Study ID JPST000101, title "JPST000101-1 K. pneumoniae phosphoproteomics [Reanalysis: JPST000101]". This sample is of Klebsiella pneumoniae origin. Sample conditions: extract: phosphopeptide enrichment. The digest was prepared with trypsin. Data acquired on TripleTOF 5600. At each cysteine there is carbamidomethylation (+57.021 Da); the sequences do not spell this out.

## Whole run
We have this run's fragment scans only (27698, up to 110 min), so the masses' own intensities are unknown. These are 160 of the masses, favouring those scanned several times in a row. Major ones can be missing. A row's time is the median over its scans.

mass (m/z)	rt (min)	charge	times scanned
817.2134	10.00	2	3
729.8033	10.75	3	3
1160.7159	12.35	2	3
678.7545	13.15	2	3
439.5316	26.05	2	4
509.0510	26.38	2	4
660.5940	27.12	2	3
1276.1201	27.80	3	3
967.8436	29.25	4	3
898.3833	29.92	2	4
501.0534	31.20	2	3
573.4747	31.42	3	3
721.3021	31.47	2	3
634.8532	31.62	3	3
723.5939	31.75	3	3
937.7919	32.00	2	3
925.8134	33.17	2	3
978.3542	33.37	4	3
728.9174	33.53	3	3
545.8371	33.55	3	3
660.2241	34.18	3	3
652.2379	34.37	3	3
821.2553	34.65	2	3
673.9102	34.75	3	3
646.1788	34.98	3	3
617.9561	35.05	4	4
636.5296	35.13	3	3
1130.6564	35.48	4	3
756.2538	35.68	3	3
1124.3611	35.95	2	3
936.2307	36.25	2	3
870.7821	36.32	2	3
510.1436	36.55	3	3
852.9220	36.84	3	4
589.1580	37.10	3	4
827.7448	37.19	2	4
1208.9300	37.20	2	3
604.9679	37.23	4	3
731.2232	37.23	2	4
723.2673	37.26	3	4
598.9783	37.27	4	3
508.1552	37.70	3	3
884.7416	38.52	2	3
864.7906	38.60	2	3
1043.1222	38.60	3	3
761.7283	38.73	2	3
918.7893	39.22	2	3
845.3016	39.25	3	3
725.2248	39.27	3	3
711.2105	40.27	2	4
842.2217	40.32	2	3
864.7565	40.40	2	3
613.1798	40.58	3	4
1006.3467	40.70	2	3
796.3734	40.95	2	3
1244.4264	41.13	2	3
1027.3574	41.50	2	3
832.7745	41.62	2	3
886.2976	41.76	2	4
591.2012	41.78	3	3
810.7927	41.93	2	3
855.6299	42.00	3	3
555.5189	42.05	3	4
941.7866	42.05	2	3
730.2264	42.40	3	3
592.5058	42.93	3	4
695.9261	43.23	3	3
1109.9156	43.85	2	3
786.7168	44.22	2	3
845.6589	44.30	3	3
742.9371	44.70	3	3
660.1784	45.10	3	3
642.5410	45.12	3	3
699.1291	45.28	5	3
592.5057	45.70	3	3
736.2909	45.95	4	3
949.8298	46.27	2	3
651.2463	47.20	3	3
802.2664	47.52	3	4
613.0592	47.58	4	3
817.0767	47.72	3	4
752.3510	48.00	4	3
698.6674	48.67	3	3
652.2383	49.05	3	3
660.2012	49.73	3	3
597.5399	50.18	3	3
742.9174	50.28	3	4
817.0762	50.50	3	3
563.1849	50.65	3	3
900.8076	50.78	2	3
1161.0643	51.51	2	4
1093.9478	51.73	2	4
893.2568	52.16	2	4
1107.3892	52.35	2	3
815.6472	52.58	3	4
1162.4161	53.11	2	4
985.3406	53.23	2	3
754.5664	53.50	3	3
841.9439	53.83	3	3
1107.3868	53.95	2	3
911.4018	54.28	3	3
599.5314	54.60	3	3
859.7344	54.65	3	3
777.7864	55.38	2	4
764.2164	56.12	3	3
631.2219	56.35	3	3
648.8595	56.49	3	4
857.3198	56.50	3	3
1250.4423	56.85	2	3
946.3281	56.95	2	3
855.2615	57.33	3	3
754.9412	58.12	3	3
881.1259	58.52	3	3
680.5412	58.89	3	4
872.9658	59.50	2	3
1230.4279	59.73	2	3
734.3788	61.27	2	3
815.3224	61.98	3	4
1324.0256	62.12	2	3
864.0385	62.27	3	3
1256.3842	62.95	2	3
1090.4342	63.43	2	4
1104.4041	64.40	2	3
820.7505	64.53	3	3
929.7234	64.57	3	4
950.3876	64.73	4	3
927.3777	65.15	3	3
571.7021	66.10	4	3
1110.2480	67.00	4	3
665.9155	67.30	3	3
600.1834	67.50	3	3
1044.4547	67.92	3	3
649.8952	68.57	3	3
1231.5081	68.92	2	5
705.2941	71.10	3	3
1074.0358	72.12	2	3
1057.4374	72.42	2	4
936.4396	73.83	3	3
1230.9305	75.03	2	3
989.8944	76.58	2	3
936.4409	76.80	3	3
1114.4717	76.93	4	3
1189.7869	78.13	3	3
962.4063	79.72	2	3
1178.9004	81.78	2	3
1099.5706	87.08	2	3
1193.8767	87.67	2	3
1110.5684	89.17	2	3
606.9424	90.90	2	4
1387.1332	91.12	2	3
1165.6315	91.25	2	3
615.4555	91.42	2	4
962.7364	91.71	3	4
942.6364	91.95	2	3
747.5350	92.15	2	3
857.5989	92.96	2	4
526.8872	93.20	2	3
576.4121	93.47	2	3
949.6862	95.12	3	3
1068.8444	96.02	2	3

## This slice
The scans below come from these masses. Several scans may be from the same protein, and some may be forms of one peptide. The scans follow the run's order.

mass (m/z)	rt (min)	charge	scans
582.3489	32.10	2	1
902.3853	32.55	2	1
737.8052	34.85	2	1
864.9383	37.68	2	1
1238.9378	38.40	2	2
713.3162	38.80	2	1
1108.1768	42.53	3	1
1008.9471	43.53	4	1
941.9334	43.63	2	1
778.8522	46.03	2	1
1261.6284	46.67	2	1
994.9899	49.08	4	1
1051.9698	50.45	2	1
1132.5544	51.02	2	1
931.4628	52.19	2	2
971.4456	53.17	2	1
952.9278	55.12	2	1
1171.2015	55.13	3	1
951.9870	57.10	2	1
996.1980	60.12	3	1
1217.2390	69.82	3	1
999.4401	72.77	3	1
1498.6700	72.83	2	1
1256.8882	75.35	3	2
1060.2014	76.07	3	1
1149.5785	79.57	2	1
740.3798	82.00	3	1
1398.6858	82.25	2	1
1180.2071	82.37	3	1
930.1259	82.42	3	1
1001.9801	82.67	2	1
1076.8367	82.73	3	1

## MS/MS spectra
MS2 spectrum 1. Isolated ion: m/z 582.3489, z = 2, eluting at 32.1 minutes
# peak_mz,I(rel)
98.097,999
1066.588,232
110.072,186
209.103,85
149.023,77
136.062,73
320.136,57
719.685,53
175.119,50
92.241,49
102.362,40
Candidates, best first: {"HALSILPSVAR": "tentative"}
Fragment matches:
ion	m/z
immonium H	110.072
b2	209.103
y1	175.119

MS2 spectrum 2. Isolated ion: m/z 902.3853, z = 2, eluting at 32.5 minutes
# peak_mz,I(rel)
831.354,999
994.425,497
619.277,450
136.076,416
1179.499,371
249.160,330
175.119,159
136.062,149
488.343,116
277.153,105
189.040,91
Candidates, best first: {"YLNSM[Oxidation]GQYPDNTNDR": "good"}
Fragment matches:
ion	m/z
y7	831.354
y8	994.425
y5	619.277
immonium Y	136.076
y10	1179.499
a2	249.160
y1	175.119
b2	277.153

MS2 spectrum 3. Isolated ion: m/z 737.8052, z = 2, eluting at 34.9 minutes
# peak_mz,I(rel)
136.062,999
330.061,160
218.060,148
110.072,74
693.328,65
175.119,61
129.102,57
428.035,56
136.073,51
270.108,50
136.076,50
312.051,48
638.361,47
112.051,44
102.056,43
Candidates, best first: {"GCETNGYEQFNR": "good"}
Fragment matches:
ion	m/z
b2	218.060
y5	693.328
y1	175.119
immonium Y	136.076
immonium E	102.056

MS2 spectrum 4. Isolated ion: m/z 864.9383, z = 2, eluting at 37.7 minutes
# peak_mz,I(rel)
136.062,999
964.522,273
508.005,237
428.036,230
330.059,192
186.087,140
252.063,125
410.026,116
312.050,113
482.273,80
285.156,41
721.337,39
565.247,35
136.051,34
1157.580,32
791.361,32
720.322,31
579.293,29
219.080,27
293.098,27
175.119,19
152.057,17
Candidates, best first: {"GQVNYSAAKAGIIGAT[Phospho]K": "fair"}
Fragment matches:
ion	m/z
b2	186.087
b3	285.156
b8	791.361
b7	720.322

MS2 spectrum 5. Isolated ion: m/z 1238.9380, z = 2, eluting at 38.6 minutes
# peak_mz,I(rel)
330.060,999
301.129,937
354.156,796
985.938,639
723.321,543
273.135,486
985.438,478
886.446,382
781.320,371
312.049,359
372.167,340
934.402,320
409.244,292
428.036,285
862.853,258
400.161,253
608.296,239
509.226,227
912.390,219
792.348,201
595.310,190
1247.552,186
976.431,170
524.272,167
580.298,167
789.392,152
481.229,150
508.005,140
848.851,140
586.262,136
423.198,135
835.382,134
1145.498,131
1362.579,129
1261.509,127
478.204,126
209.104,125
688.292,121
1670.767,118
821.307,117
Candidates, best first: unassigned

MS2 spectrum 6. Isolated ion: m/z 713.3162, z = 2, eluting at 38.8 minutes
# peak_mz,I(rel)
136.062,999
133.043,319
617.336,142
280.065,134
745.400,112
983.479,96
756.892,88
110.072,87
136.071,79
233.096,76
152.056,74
Candidates, best first: {"EMCPYQSLNQR": "tentative"}
Fragment matches:
ion	m/z
immonium C(cam)	133.043
y5	617.336
y6	745.400
a2	233.096

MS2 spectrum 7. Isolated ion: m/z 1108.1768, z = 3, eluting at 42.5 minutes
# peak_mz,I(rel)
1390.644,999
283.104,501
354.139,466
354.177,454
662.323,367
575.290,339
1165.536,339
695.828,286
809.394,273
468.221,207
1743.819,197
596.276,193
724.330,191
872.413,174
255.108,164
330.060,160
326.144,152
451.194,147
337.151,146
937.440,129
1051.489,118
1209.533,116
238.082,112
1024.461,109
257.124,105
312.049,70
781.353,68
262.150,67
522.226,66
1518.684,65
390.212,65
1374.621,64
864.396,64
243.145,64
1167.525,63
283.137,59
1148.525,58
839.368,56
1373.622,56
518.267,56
Candidates, best first: no confident match

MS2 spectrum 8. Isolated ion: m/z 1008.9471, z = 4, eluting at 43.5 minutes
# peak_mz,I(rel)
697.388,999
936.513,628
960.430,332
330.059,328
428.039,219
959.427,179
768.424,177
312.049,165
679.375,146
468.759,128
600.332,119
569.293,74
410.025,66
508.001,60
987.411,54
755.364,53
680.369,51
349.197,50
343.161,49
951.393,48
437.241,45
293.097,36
Candidates, best first: {"NDLGM[Oxidation]STDTAEEEAEQQDNGQSSTGGTGQAAPAAPPELNK": "tentative"}
Fragment matches:
ion	m/z
y6	697.388
y9	936.513
y7	768.424
y6-H2O	679.375
y9²⁺	468.759
y5	600.332
y6²⁺	349.197
b3	343.161
int. PPEL	437.241

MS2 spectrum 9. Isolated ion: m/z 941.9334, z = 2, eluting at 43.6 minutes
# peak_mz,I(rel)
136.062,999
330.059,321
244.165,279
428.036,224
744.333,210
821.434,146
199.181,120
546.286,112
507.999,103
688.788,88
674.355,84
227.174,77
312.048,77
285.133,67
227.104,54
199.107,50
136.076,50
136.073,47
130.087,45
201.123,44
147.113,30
Candidates, best first: {"IIAPEGS[Phospho]ENAFQTSNPK": "fair", "IIAPEGSENAFQTS[Phospho]NPK": "speculative"}
The doubt is over which residue is modified.
Fragment matches (top candidate):
ion	m/z
y2	244.165
y14-H3PO4²⁺	744.333
a2	199.181
y5	546.286
y6	674.355
b2	227.174
y1-NH3	130.087
y1	147.113

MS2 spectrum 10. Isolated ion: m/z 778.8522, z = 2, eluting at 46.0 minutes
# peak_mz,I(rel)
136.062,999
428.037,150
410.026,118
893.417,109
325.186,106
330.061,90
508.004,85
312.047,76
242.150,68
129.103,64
Candidates, best first: {"IQT[Phospho]QLIGMDEGSGK": "tentative", "IQTQLIGMDEGS[Phospho]GK": "speculative"}
The doubt is over which residue is modified.
Fragment matches (top candidate):
ion	m/z
y9	893.417
b3-H3PO4	325.186
b2	242.150
y1-H2O	129.103

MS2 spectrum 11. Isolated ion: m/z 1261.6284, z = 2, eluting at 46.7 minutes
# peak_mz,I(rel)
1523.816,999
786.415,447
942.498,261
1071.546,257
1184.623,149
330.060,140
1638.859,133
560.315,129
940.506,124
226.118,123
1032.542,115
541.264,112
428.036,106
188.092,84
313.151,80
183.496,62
Candidates, best first: {"NSGAEPQSLDPNKIEGVPEANISR": "good"}
Fragment matches:
ion	m/z
y14	1523.816
y7	786.415
y9	942.498
y10	1071.546
y11	1184.623
y15	1638.859
y5	560.315
int. PQ	226.118
y19²⁺	1032.542
int. PQSLD	541.264
int. PQS	313.151

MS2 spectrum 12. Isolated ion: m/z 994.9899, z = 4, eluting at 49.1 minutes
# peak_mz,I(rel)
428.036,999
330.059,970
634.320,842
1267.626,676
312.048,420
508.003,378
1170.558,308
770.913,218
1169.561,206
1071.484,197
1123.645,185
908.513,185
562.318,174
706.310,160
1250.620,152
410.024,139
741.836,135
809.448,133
Candidates, best first: {"KGGPLADGIVIT[Phospho]PSHNPPEDGGIKYNPPNGGPADTNVTK selected as M+2": "tentative", "KGGPLADGIVIT[Phospho]PSHN[Deamidated]PPEDGGIKYNPPNGGPADTNVTK selected as M+1": "speculative"}
The 1 Da shift has two readings: isotope or deamidation.
Fragment matches (top candidate):
ion	m/z
y13²⁺	634.320
y13	1267.626
y12	1170.558
y23²⁺	1169.561
b10	908.513
y5	562.318
y13-NH3	1250.620
b9	809.448

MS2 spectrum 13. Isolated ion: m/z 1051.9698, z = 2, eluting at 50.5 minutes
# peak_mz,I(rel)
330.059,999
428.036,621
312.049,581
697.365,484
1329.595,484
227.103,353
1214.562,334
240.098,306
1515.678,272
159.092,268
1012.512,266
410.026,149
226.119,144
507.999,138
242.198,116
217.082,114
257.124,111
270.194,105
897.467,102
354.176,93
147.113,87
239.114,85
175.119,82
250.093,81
Candidates, best first: {"RIPSAGDLSDSDDWSEQQP": "good"}
Fragment matches:
ion	m/z
b7	697.365
b13	1329.595
y2-NH3	227.103
b12	1214.562
b14	1515.678
immonium W	159.092
b10	1012.512
y2-H2O	226.119
a2	242.198
int. SE	217.082
int. QQ	257.124
b2	270.194
b9	897.467
y3-H2O	354.176

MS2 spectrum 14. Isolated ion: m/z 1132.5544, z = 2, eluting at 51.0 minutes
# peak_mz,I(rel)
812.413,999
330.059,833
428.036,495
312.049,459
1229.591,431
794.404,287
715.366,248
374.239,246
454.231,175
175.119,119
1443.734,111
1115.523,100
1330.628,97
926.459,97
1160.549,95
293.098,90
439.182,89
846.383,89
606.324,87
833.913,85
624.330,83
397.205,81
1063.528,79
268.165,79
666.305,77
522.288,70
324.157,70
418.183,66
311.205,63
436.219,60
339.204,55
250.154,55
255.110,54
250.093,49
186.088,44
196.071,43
Candidates, best first: {"GPLADGIVITPS[Phospho]HNPPEDGGIK": "good"}
Fragment matches:
ion	m/z
y8	812.413
y12-H3PO4	1229.591
y8-H2O	794.404
y7	715.366
y4	374.239
b5	454.231
y14-H3PO4	1443.734
y13-H3PO4	1330.628
y9	926.459
int. PPED	439.182
b7-H2O	606.324
b7	624.330
y10	1063.528
b3	268.165
int. PPE	324.157
b5-H2O	436.219
b4	339.204
b3-H2O	250.154

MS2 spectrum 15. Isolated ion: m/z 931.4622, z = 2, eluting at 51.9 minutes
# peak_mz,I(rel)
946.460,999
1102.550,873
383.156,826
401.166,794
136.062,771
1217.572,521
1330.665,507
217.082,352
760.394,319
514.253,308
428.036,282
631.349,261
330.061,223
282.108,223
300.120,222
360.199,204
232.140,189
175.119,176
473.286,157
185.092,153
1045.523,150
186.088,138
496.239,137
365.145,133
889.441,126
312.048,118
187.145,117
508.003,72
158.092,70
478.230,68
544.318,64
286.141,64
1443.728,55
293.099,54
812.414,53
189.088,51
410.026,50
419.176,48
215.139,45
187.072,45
Candidates, best first: {"DTTTIIDGVGEESAIQGR": "firm"}
Fragment matches:
ion	m/z
y9	946.460
y11	1102.550
b4-H2O	401.166
y12	1217.572
y13	1330.665
b2	217.082
y7	760.394
b5-H2O	514.253
y6	631.349
b3-H2O	300.120
y3	360.199
y2	232.140
y1	175.119
y4	473.286
y10	1045.523
int. QG	186.088
y8	889.441
int. TI-CO	187.145
y1-NH3	158.092
y5	544.318
int. IDG	286.141
y14	1443.728
a2	189.088
b4	419.176
int. TI	215.139
int. GE	187.072

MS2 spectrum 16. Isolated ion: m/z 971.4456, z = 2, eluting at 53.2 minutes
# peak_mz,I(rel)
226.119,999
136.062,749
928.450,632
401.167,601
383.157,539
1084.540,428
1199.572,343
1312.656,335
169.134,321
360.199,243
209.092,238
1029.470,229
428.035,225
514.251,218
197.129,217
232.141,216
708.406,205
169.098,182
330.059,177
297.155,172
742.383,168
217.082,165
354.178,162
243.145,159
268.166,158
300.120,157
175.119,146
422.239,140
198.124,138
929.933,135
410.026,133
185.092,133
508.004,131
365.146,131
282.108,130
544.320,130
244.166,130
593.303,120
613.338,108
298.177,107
Compared with scan 15, this peptide measures about 79.97 Da heavier. Recurring here: scan 15's b2, y1, y2, y3 and y5.
Candidates, best first: {"DTTTIIDGVGEES[Phospho]AIQGR": "firm"}
Fragment matches:
ion	m/z
y9-H3PO4	928.450
b4-H2O	401.167
y11-H3PO4	1084.540
y12-H3PO4	1199.572
y13-H3PO4	1312.656
y3	360.199
b5-H2O	514.251
y2	232.141
y7-H3PO4	742.383
b2	217.082
b3-H2O	300.120
y1	175.119
y5	544.320
y6-H3PO4	613.338

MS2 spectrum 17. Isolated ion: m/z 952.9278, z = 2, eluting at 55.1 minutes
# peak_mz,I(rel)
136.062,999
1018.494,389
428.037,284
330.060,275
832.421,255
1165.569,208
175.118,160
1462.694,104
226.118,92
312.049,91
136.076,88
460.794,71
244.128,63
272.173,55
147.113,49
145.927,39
Candidates, best first: {"TDKDS[Phospho]LFWGEQTIER": "fair", "T[Phospho]DKDSLFWGEQTIER": "speculative"}
The doubt is over which residue is modified.
Fragment matches (top candidate):
ion	m/z
y8	1018.494
y7	832.421
y9	1165.569
y1	175.118
y12-H3PO4	1462.694

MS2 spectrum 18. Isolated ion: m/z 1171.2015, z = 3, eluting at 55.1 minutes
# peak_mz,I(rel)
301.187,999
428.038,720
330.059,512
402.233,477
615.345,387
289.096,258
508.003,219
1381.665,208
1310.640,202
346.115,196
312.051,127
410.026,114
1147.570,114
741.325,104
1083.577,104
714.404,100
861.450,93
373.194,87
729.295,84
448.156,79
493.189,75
Candidates, best first: {"VICQGFTGSQGTFHS[Phospho]EQAIAYGTQM[Oxidation]VGGVTPGK selected as M+2": "speculative", "VICQGFTGS[Phospho]QGTFHSEQAIAYGTQM[Oxidation]VGGVTPGK selected as M+2": "speculative", "VICQGFTGSQGT[Phospho]FHSEQAIAYGTQM[Oxidation]VGGVTPGK selected as M+2": "speculative", "VICQGFT[Phospho]GSQGTFHSEQAIAYGTQM[Oxidation]VGGVTPGK selected as M+2": "speculative"}
The doubt is over which residue is modified.
Fragment matches (top candidate):
ion	m/z
y3	301.187
y4	402.233
y7	615.345
int. CQ	289.096
y14	1381.665
y13	1310.640
int. CQG	346.115
y12	1147.570
y12-CH4SO	1083.577
y8	714.404
y9	861.450
b3	373.194
int. CQGF	493.189

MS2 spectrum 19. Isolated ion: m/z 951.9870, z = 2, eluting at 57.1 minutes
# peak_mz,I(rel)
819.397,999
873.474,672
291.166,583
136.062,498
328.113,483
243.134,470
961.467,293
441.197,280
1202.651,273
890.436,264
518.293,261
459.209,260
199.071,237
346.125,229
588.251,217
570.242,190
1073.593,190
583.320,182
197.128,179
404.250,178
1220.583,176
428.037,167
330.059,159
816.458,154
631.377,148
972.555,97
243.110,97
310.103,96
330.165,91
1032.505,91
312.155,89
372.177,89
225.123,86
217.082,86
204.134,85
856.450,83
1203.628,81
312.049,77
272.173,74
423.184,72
Candidates, best first: {"ESELEIETVGGQLNISGK": "firm"}
Fragment matches:
ion	m/z
y9	873.474
y3	291.166
b3-H2O	328.113
int. EL	243.134
b4-H2O	441.197
y5	518.293
b4	459.209
b2-H2O	199.071
b3	346.125
b5	588.251
b5-H2O	570.242
y11	1073.593
y4	404.250
y8	816.458
y6	631.377
y10	972.555
int. GGQ	243.110
int. SEL	330.165
int. SEL-H2O	312.155
int. ELE	372.177
int. EL-H2O	225.123
b2	217.082
y2	204.134
y9-NH3	856.450

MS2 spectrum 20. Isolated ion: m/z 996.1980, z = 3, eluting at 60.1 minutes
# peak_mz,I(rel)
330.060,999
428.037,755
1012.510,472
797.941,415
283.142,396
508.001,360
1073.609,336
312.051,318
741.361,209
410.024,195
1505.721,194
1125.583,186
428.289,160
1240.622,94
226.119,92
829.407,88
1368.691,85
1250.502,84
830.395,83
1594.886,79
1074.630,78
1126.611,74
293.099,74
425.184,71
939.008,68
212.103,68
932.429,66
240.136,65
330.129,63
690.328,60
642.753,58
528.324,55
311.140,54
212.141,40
Candidates, best first: {"VTGASLENGLLAIELHQDIPEEEKPQR": "good"}
Fragment matches:
ion	m/z
y8	1012.510
y12	1505.721
y9	1125.583
y10	1240.622
b9	829.407
y11	1368.691
b12	1126.611
b3-H2O	240.136
y4	528.324

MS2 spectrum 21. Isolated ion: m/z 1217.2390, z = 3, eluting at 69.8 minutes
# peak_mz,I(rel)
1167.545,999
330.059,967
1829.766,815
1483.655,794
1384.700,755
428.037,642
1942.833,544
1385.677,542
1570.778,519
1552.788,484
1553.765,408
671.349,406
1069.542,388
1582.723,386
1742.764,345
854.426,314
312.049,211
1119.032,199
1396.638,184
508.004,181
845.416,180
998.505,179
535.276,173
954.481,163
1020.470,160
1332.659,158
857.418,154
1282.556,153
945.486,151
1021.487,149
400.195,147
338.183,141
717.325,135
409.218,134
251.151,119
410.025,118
Candidates, best first: {"ENRPGYPAIAISDVSHLSCVSNDFGYEYVFSR": "firm"}
Fragment matches:
ion	m/z
y9	1167.545
y15	1829.766
y12	1483.655
b13	1384.700
y16	1942.833
b15	1570.778
b15-H2O	1552.788
b15-NH3	1553.765
y5	671.349
b10	1069.542
y13	1582.723
y14	1742.764
b16²⁺	854.426
b21-NH3²⁺	1119.032
y11	1396.638
b16-H2O²⁺	845.416
b9	998.505
b10²⁺	535.276
b18²⁺	954.481
y8	1020.470
y10	1282.556
b18-H2O²⁺	945.486
b3	400.195
int. SHL	338.183
b6	717.325
y3	409.218
int. HL	251.151

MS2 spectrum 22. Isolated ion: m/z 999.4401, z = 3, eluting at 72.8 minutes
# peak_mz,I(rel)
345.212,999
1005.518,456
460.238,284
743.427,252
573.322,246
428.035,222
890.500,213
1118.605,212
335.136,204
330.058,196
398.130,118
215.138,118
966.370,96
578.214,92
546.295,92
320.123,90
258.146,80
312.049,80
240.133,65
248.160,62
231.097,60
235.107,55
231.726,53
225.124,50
Candidates, best first: {"AGDGNYGYNAATEEYGNMIDFGILDPTK": "good"}
Fragment matches:
ion	m/z
y3	345.212
y9	1005.518
y4	460.238
y7	743.427
y5	573.322
y8	890.500
y10	1118.605
int. GNY	335.136
b5-NH3	398.130
b6	578.214
int. DFG	320.123
y2	248.160
int. TE	231.097

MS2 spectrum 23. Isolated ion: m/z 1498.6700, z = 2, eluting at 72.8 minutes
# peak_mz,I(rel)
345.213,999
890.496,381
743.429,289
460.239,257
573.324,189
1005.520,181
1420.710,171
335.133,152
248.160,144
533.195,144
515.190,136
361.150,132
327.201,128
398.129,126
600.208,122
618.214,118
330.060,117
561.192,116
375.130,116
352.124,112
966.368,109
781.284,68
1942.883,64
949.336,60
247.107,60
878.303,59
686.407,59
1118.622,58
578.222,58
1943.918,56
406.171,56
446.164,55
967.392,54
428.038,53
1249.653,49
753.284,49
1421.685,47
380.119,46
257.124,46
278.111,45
Same neutral mass as scan 22, at another charge and at about the same time. The peaks in common include scan 22's b6, y2, y3, y4, y5, y7, y8 and y9.
Candidates, best first: {"AGDGNYGYNAATEEYGNMIDFGILDPTK": "good"}
Fragment matches:
ion	m/z
y3	345.213
y8	890.496
y7	743.429
y4	460.239
y5	573.324
y9	1005.520
y13	1420.710
int. GNY	335.133
y2	248.160
y3-H2O	327.201
b5-NH3	398.129
b7-NH3	618.214
b6-NH3	561.192
b8-NH3	781.284
y6	686.407
b6	578.222
int. GYNA	406.171
y11	1249.653
int. NAA	257.124
int. NY	278.111

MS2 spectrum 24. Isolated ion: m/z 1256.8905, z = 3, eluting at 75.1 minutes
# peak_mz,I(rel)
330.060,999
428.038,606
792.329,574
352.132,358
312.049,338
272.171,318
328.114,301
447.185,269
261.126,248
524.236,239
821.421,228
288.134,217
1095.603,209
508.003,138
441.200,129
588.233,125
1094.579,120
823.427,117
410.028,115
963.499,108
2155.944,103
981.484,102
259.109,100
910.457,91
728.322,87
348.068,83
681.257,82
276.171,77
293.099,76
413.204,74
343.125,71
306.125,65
Candidates, best first: {"DASSIVLHSALSQDEQDEDDPYADFKVPDDLM[Oxidation]W selected as M+1": "tentative"}
Fragment matches:
ion	m/z
y6	792.329
y2	352.132
int. DDP	328.114
int. DPYA	447.185
y2-CH4SO	288.134
int. PDDLM[Oxidation]	588.233
b11	1094.579
b8	823.427
b10-H2O	963.499
b20	2155.944
b10	981.484
b9	910.457
y6-CH4SO	728.322
b4-H2O	343.125

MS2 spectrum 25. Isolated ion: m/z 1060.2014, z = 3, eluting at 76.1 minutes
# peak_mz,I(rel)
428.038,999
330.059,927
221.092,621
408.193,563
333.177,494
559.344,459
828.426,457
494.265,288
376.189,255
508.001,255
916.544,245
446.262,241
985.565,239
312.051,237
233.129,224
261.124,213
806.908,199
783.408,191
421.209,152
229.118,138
Candidates, best first: {"GYLSPYFINKPDTGAVELES[Phospho]PFILLADK selected as M+1": "good"}
Fragment matches:
ion	m/z
b2	221.092
int. PYF	408.193
y3	333.177
y5	559.344
y8	916.544
y4	446.262
y9-H3PO4	985.565
b4	421.209

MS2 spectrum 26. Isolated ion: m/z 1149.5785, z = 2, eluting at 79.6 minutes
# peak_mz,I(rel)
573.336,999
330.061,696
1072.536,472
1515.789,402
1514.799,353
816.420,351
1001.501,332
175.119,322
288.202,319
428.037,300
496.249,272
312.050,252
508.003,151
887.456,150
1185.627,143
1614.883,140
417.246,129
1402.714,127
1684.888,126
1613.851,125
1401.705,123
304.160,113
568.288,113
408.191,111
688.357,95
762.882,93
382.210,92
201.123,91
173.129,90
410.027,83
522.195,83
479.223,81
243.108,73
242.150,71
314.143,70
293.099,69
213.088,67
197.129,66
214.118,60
Candidates, best first: {"SLGGQAAVLS[Phospho]FIANAGADGVEIR selected as M+2": "firm"}
Fragment matches:
ion	m/z
y5	573.336
y11	1072.536
y15-H3PO4 isotope	1515.789
y15-H3PO4	1514.799
y8	816.420
y10	1001.501
y1	175.119
y2	288.202
b6-H2O	496.249
y9	887.456
y12	1185.627
y3	417.246
y14-H3PO4 isotope	1402.714
y17-H3PO4	1684.888
y16-H3PO4	1613.851
y14-H3PO4	1401.705
y6	688.357
b2	201.123
a2	173.129
int. GGQ	243.108
int. AAV	242.150
int. GGQA	314.143

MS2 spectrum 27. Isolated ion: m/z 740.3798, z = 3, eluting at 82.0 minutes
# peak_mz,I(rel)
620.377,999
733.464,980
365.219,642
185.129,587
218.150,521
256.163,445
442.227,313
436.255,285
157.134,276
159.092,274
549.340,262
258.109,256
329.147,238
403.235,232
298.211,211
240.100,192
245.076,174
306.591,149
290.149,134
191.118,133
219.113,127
Candidates, best first: {"LAEQIWEEGSDEVLALAFAK": "good"}
Fragment matches:
ion	m/z
y6	620.377
y7	733.464
y3	365.219
b2	185.129
y2	218.150
int. ALA	256.163
b4	442.227
y4	436.255
a2	157.134
immonium W	159.092
y5	549.340
int. EQ	258.109
int. AEQ	329.147
int. ALAF	403.235
int. LAL	298.211
int. EQ-H2O	240.100
int. DE	245.076
int. AFA	290.149
int. AF-CO	191.118
int. AF	219.113

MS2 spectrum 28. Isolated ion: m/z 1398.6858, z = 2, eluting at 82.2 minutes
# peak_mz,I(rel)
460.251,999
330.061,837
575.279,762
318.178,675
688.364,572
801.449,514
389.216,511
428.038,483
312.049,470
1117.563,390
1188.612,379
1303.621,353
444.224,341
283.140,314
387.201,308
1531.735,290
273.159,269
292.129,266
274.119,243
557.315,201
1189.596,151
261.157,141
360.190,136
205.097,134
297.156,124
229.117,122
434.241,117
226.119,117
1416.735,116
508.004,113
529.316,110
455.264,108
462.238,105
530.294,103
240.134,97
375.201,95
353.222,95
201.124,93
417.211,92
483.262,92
Candidates, best first: {"GLFGSIFGGNDSIDLDAGCVLLDAAGNK": "firm"}
Fragment matches:
ion	m/z
y5	460.251
y6	575.279
b3	318.178
y7	688.364
y8	801.449
y4	389.216
y11	1117.563
y12	1188.612
y13	1303.621
b5-H2O	444.224
y15	1531.735
int. FGS	292.129
int. FGS-H2O	274.119
b6-H2O	557.315
y2	261.157
int. FG	205.097
int. ID	229.117
a5	434.241
y14	1416.735
b5	462.238
b4	375.201
int. SI	201.124

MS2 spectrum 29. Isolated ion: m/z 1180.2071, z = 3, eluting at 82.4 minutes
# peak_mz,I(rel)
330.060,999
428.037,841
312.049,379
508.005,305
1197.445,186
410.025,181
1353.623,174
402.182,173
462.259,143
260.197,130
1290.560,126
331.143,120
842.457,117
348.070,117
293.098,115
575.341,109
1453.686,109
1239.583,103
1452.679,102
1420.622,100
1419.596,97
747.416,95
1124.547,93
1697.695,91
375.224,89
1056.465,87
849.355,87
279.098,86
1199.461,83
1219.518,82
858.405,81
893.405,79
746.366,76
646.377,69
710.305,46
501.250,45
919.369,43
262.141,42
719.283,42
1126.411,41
Candidates, best first: {"MAQAVAEMSHYAEYDYLIVNDDFDTALSDLK": "firm"}
Fragment matches:
ion	m/z
y12	1353.623
b4	402.182
y4	462.259
y2	260.197
b12	1290.560
b3	331.143
y5	575.341
y13 isotope	1453.686
y11	1239.583
y13	1452.679
b13	1419.596
y7	747.416
y10	1124.547
b15	1697.695
y3	375.224
b10	1056.465
b15²⁺	849.355
b11	1219.518
y6	646.377
b13²⁺	710.305
b5	501.250

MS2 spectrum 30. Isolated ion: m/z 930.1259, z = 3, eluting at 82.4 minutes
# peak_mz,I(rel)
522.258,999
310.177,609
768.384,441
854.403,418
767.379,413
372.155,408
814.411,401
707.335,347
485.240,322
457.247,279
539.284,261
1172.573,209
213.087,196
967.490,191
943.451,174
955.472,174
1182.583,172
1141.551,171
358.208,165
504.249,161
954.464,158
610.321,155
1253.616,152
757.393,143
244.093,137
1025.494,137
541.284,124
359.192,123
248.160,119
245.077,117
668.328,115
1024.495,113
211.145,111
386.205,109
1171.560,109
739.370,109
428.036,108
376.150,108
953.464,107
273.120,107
Candidates, best first: {"ASNIGEIAAAGADM[Oxidation]FVAGSAIFGQPDYK selected as M+1": "good"}
Fragment matches:
ion	m/z
y4	522.258
y2	310.177
y7	854.403
y6	707.335
int. PD	213.087
y8	967.490
y11	1182.583
b13	1141.551
a4	358.208
y4-H2O	504.249
y12	1253.616
int. GAD	244.093
b7-NH3	668.328
b4	386.205
b8-NH3	739.370
int. PDY	376.150
b3	273.120

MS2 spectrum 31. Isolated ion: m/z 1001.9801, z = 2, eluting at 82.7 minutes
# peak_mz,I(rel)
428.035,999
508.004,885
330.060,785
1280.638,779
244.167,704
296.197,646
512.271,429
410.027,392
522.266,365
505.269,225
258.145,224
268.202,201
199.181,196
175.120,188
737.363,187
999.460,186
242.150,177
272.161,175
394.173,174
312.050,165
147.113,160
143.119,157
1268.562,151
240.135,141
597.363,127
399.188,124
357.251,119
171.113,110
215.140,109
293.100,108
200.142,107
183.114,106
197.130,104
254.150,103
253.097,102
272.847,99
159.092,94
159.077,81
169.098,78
Candidates, best first: {"S[Phospho]LITDLPAIFDQFSEAR": "good"}
Fragment matches:
ion	m/z
y11	1280.638
b3-H3PO4	296.197
b5-H3PO4	512.271
y1	175.120
y6	737.363
y8	999.460
b3	394.173
b2-H3PO4	183.114
a2	253.097

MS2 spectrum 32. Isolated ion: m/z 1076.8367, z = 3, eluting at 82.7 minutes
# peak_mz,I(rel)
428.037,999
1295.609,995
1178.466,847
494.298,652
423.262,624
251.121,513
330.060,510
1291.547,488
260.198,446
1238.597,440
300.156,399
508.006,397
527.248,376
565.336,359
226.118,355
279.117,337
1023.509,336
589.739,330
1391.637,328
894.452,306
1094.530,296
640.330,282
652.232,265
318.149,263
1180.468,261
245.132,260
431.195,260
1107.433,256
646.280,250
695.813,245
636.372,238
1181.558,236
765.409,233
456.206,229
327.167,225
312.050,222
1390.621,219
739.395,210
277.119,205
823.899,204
Candidates, best first: {"MFEEDPQTEAIVMIGEIGGSAEEEAAAYIK": "firm"}
Fragment matches:
ion	m/z
y13	1295.609
b10	1178.466
y4	494.298
y3	423.262
a2	251.121
b11	1291.547
y2	260.198
y12	1238.597
int. IGE	300.156
int. PQTEA	527.248
y5	565.336
int. PQ	226.118
b2	279.117
y9	1023.509
y8	894.452
y10	1094.530
int. PQTEAI	640.330
b5	652.232
int. MI	245.132
int. MIGE	431.195
b9	1107.433
y6	636.372
y11	1181.558
y7	765.409
int. PQT	327.167
b12	1390.621
int. FE	277.119

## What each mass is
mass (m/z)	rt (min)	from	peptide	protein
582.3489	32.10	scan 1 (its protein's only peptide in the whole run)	HALSILPSVAR (uncertain)	Uncharacterized protein (A0AAX1L4X9), if the peptide is right (rests on one peptide)
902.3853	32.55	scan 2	YLNSM[Oxidation]GQYPDNTNDR	bamA
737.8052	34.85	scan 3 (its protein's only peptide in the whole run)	GCETNGYEQFNR	ABC transporter substrate-binding protein (A0A5D3JXQ8) (rests on one peptide)
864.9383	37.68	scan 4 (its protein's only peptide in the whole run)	GQVNYSAAKAGIIGAT[Phospho]K (uncertain)	3-oxoacyl-ACP reductase (A0A377X442), if the peptide is right (rests on one peptide)
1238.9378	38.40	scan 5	no label	-
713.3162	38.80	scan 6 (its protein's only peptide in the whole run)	EMCPYQSLNQR (uncertain)	Ribosome modulation factor (A0A5C2LIA0), if the peptide is right (rests on one peptide)
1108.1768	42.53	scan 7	no label	-
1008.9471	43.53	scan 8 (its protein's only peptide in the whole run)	NDLGM[Oxidation]STDTAEEEAEQQDNGQSSTGGTGQAAPAAPPELNK (uncertain)	Type VI secretion protein (A0A483ITX5), if the peptide is right (rests on one peptide)
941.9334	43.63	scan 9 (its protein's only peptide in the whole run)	IIAPEGS[Phospho]ENAFQTSNPK (site uncertain)	Glutamate synthase [NADPH] small chain (A0A6B2F1K7) (rests on one peptide)
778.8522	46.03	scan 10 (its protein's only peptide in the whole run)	IQT[Phospho]QLIGMDEGSGK (only a guess)	PTS lactose transporter subunit IIA (A0A060VD99), if the peptide is right (rests on one peptide)
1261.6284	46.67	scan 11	NSGAEPQSLDPNKIEGVPEANISR	oppA
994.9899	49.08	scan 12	KGGPLADGIVIT[Phospho]PSHNPPEDGGIKYNPPNGGPADTNVTK selected as M+2 (only a guess)	pgm, if the peptide is right
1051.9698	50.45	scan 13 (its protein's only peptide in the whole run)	RIPSAGDLSDSDDWSEQQP	yacG (rests on one peptide)
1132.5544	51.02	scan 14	GPLADGIVITPS[Phospho]HNPPEDGGIK	pgm
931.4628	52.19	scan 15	DTTTIIDGVGEESAIQGR	groEL
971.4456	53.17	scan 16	DTTTIIDGVGEES[Phospho]AIQGR	groEL
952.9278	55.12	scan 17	TDKDS[Phospho]LFWGEQTIER (site uncertain)	yccJ
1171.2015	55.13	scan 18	VICQGFTGSQGTFHS[Phospho]EQAIAYGTQM[Oxidation]VGGVTPGK selected as M+2 (site uncertain)	sucD
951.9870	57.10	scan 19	ESELEIETVGGQLNISGK	Hsp20 family protein (A0A9Q7DCB0)
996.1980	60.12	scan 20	VTGASLENGLLAIELHQDIPEEEKPQR	Hsp20 family protein (A0A9Q7DCB0)
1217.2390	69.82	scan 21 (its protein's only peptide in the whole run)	ENRPGYPAIAISDVSHLSCVSNDFGYEYVFSR	gmhA (rests on one peptide)
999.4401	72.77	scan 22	AGDGNYGYNAATEEYGNMIDFGILDPTK	groEL
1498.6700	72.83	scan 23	AGDGNYGYNAATEEYGNMIDFGILDPTK	groEL
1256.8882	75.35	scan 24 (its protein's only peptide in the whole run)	DASSIVLHSALSQDEQDEDDPYADFKVPDDLM[Oxidation]W selected as M+1 (uncertain)	Putative nucleoprotein/polynucleotide-associated enzyme (A0A060VKZ2), if the peptide is right (rests on one peptide)
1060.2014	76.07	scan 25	GYLSPYFINKPDTGAVELES[Phospho]PFILLADK selected as M+1	groEL
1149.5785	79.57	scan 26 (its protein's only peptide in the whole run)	SLGGQAAVLS[Phospho]FIANAGADGVEIR selected as M+2	Epimerase KguE (A0A330X1B2) (rests on one peptide)
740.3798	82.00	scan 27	LAEQIWEEGSDEVLALAFAK	yccJ
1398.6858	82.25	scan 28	GLFGSIFGGNDSIDLDAGCVLLDAAGNK	TerZ (H6U1W5)
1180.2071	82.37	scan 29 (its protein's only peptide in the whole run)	MAQAVAEMSHYAEYDYLIVNDDFDTALSDLK	gmk (rests on one peptide)
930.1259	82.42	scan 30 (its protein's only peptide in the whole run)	ASNIGEIAAAGADM[Oxidation]FVAGSAIFGQPDYK selected as M+1	rpe (rests on one peptide)
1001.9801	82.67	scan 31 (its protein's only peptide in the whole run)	S[Phospho]LITDLPAIFDQFSEAR	2-hydroxyglutaryl-CoA dehydratase subunit D (A0A2X3HI88) (rests on one peptide)
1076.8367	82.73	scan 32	MFEEDPQTEAIVMIGEIGGSAEEEAAAYIK	sucD

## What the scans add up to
- Scans 15, 16, 22, 23 and 25: 3 peptides of Chaperonin GroEL (groEL, A6TH53). These scans cover residues 198-225, 328-345 and 471-498 of its 548 residues.
- Scans 17 and 27: 2 peptides of YccJ protein (yccJ, A0A3S4HG79). These scans cover residues 38-72 of its 88 residues.
- Scans 18 and 32: 2 peptides of Succinate--CoA ligase [ADP-forming] subunit alpha (sucD, A0A0W8ASJ5). These scans cover residues 11-43 and 194-223 of its 289 residues.
- Scans 19 and 20: 2 peptides of Hsp20 family protein (FME62_10195, A0A9Q7DCB0). These scans cover residues 65-82 and 117-143 of its 156 residues.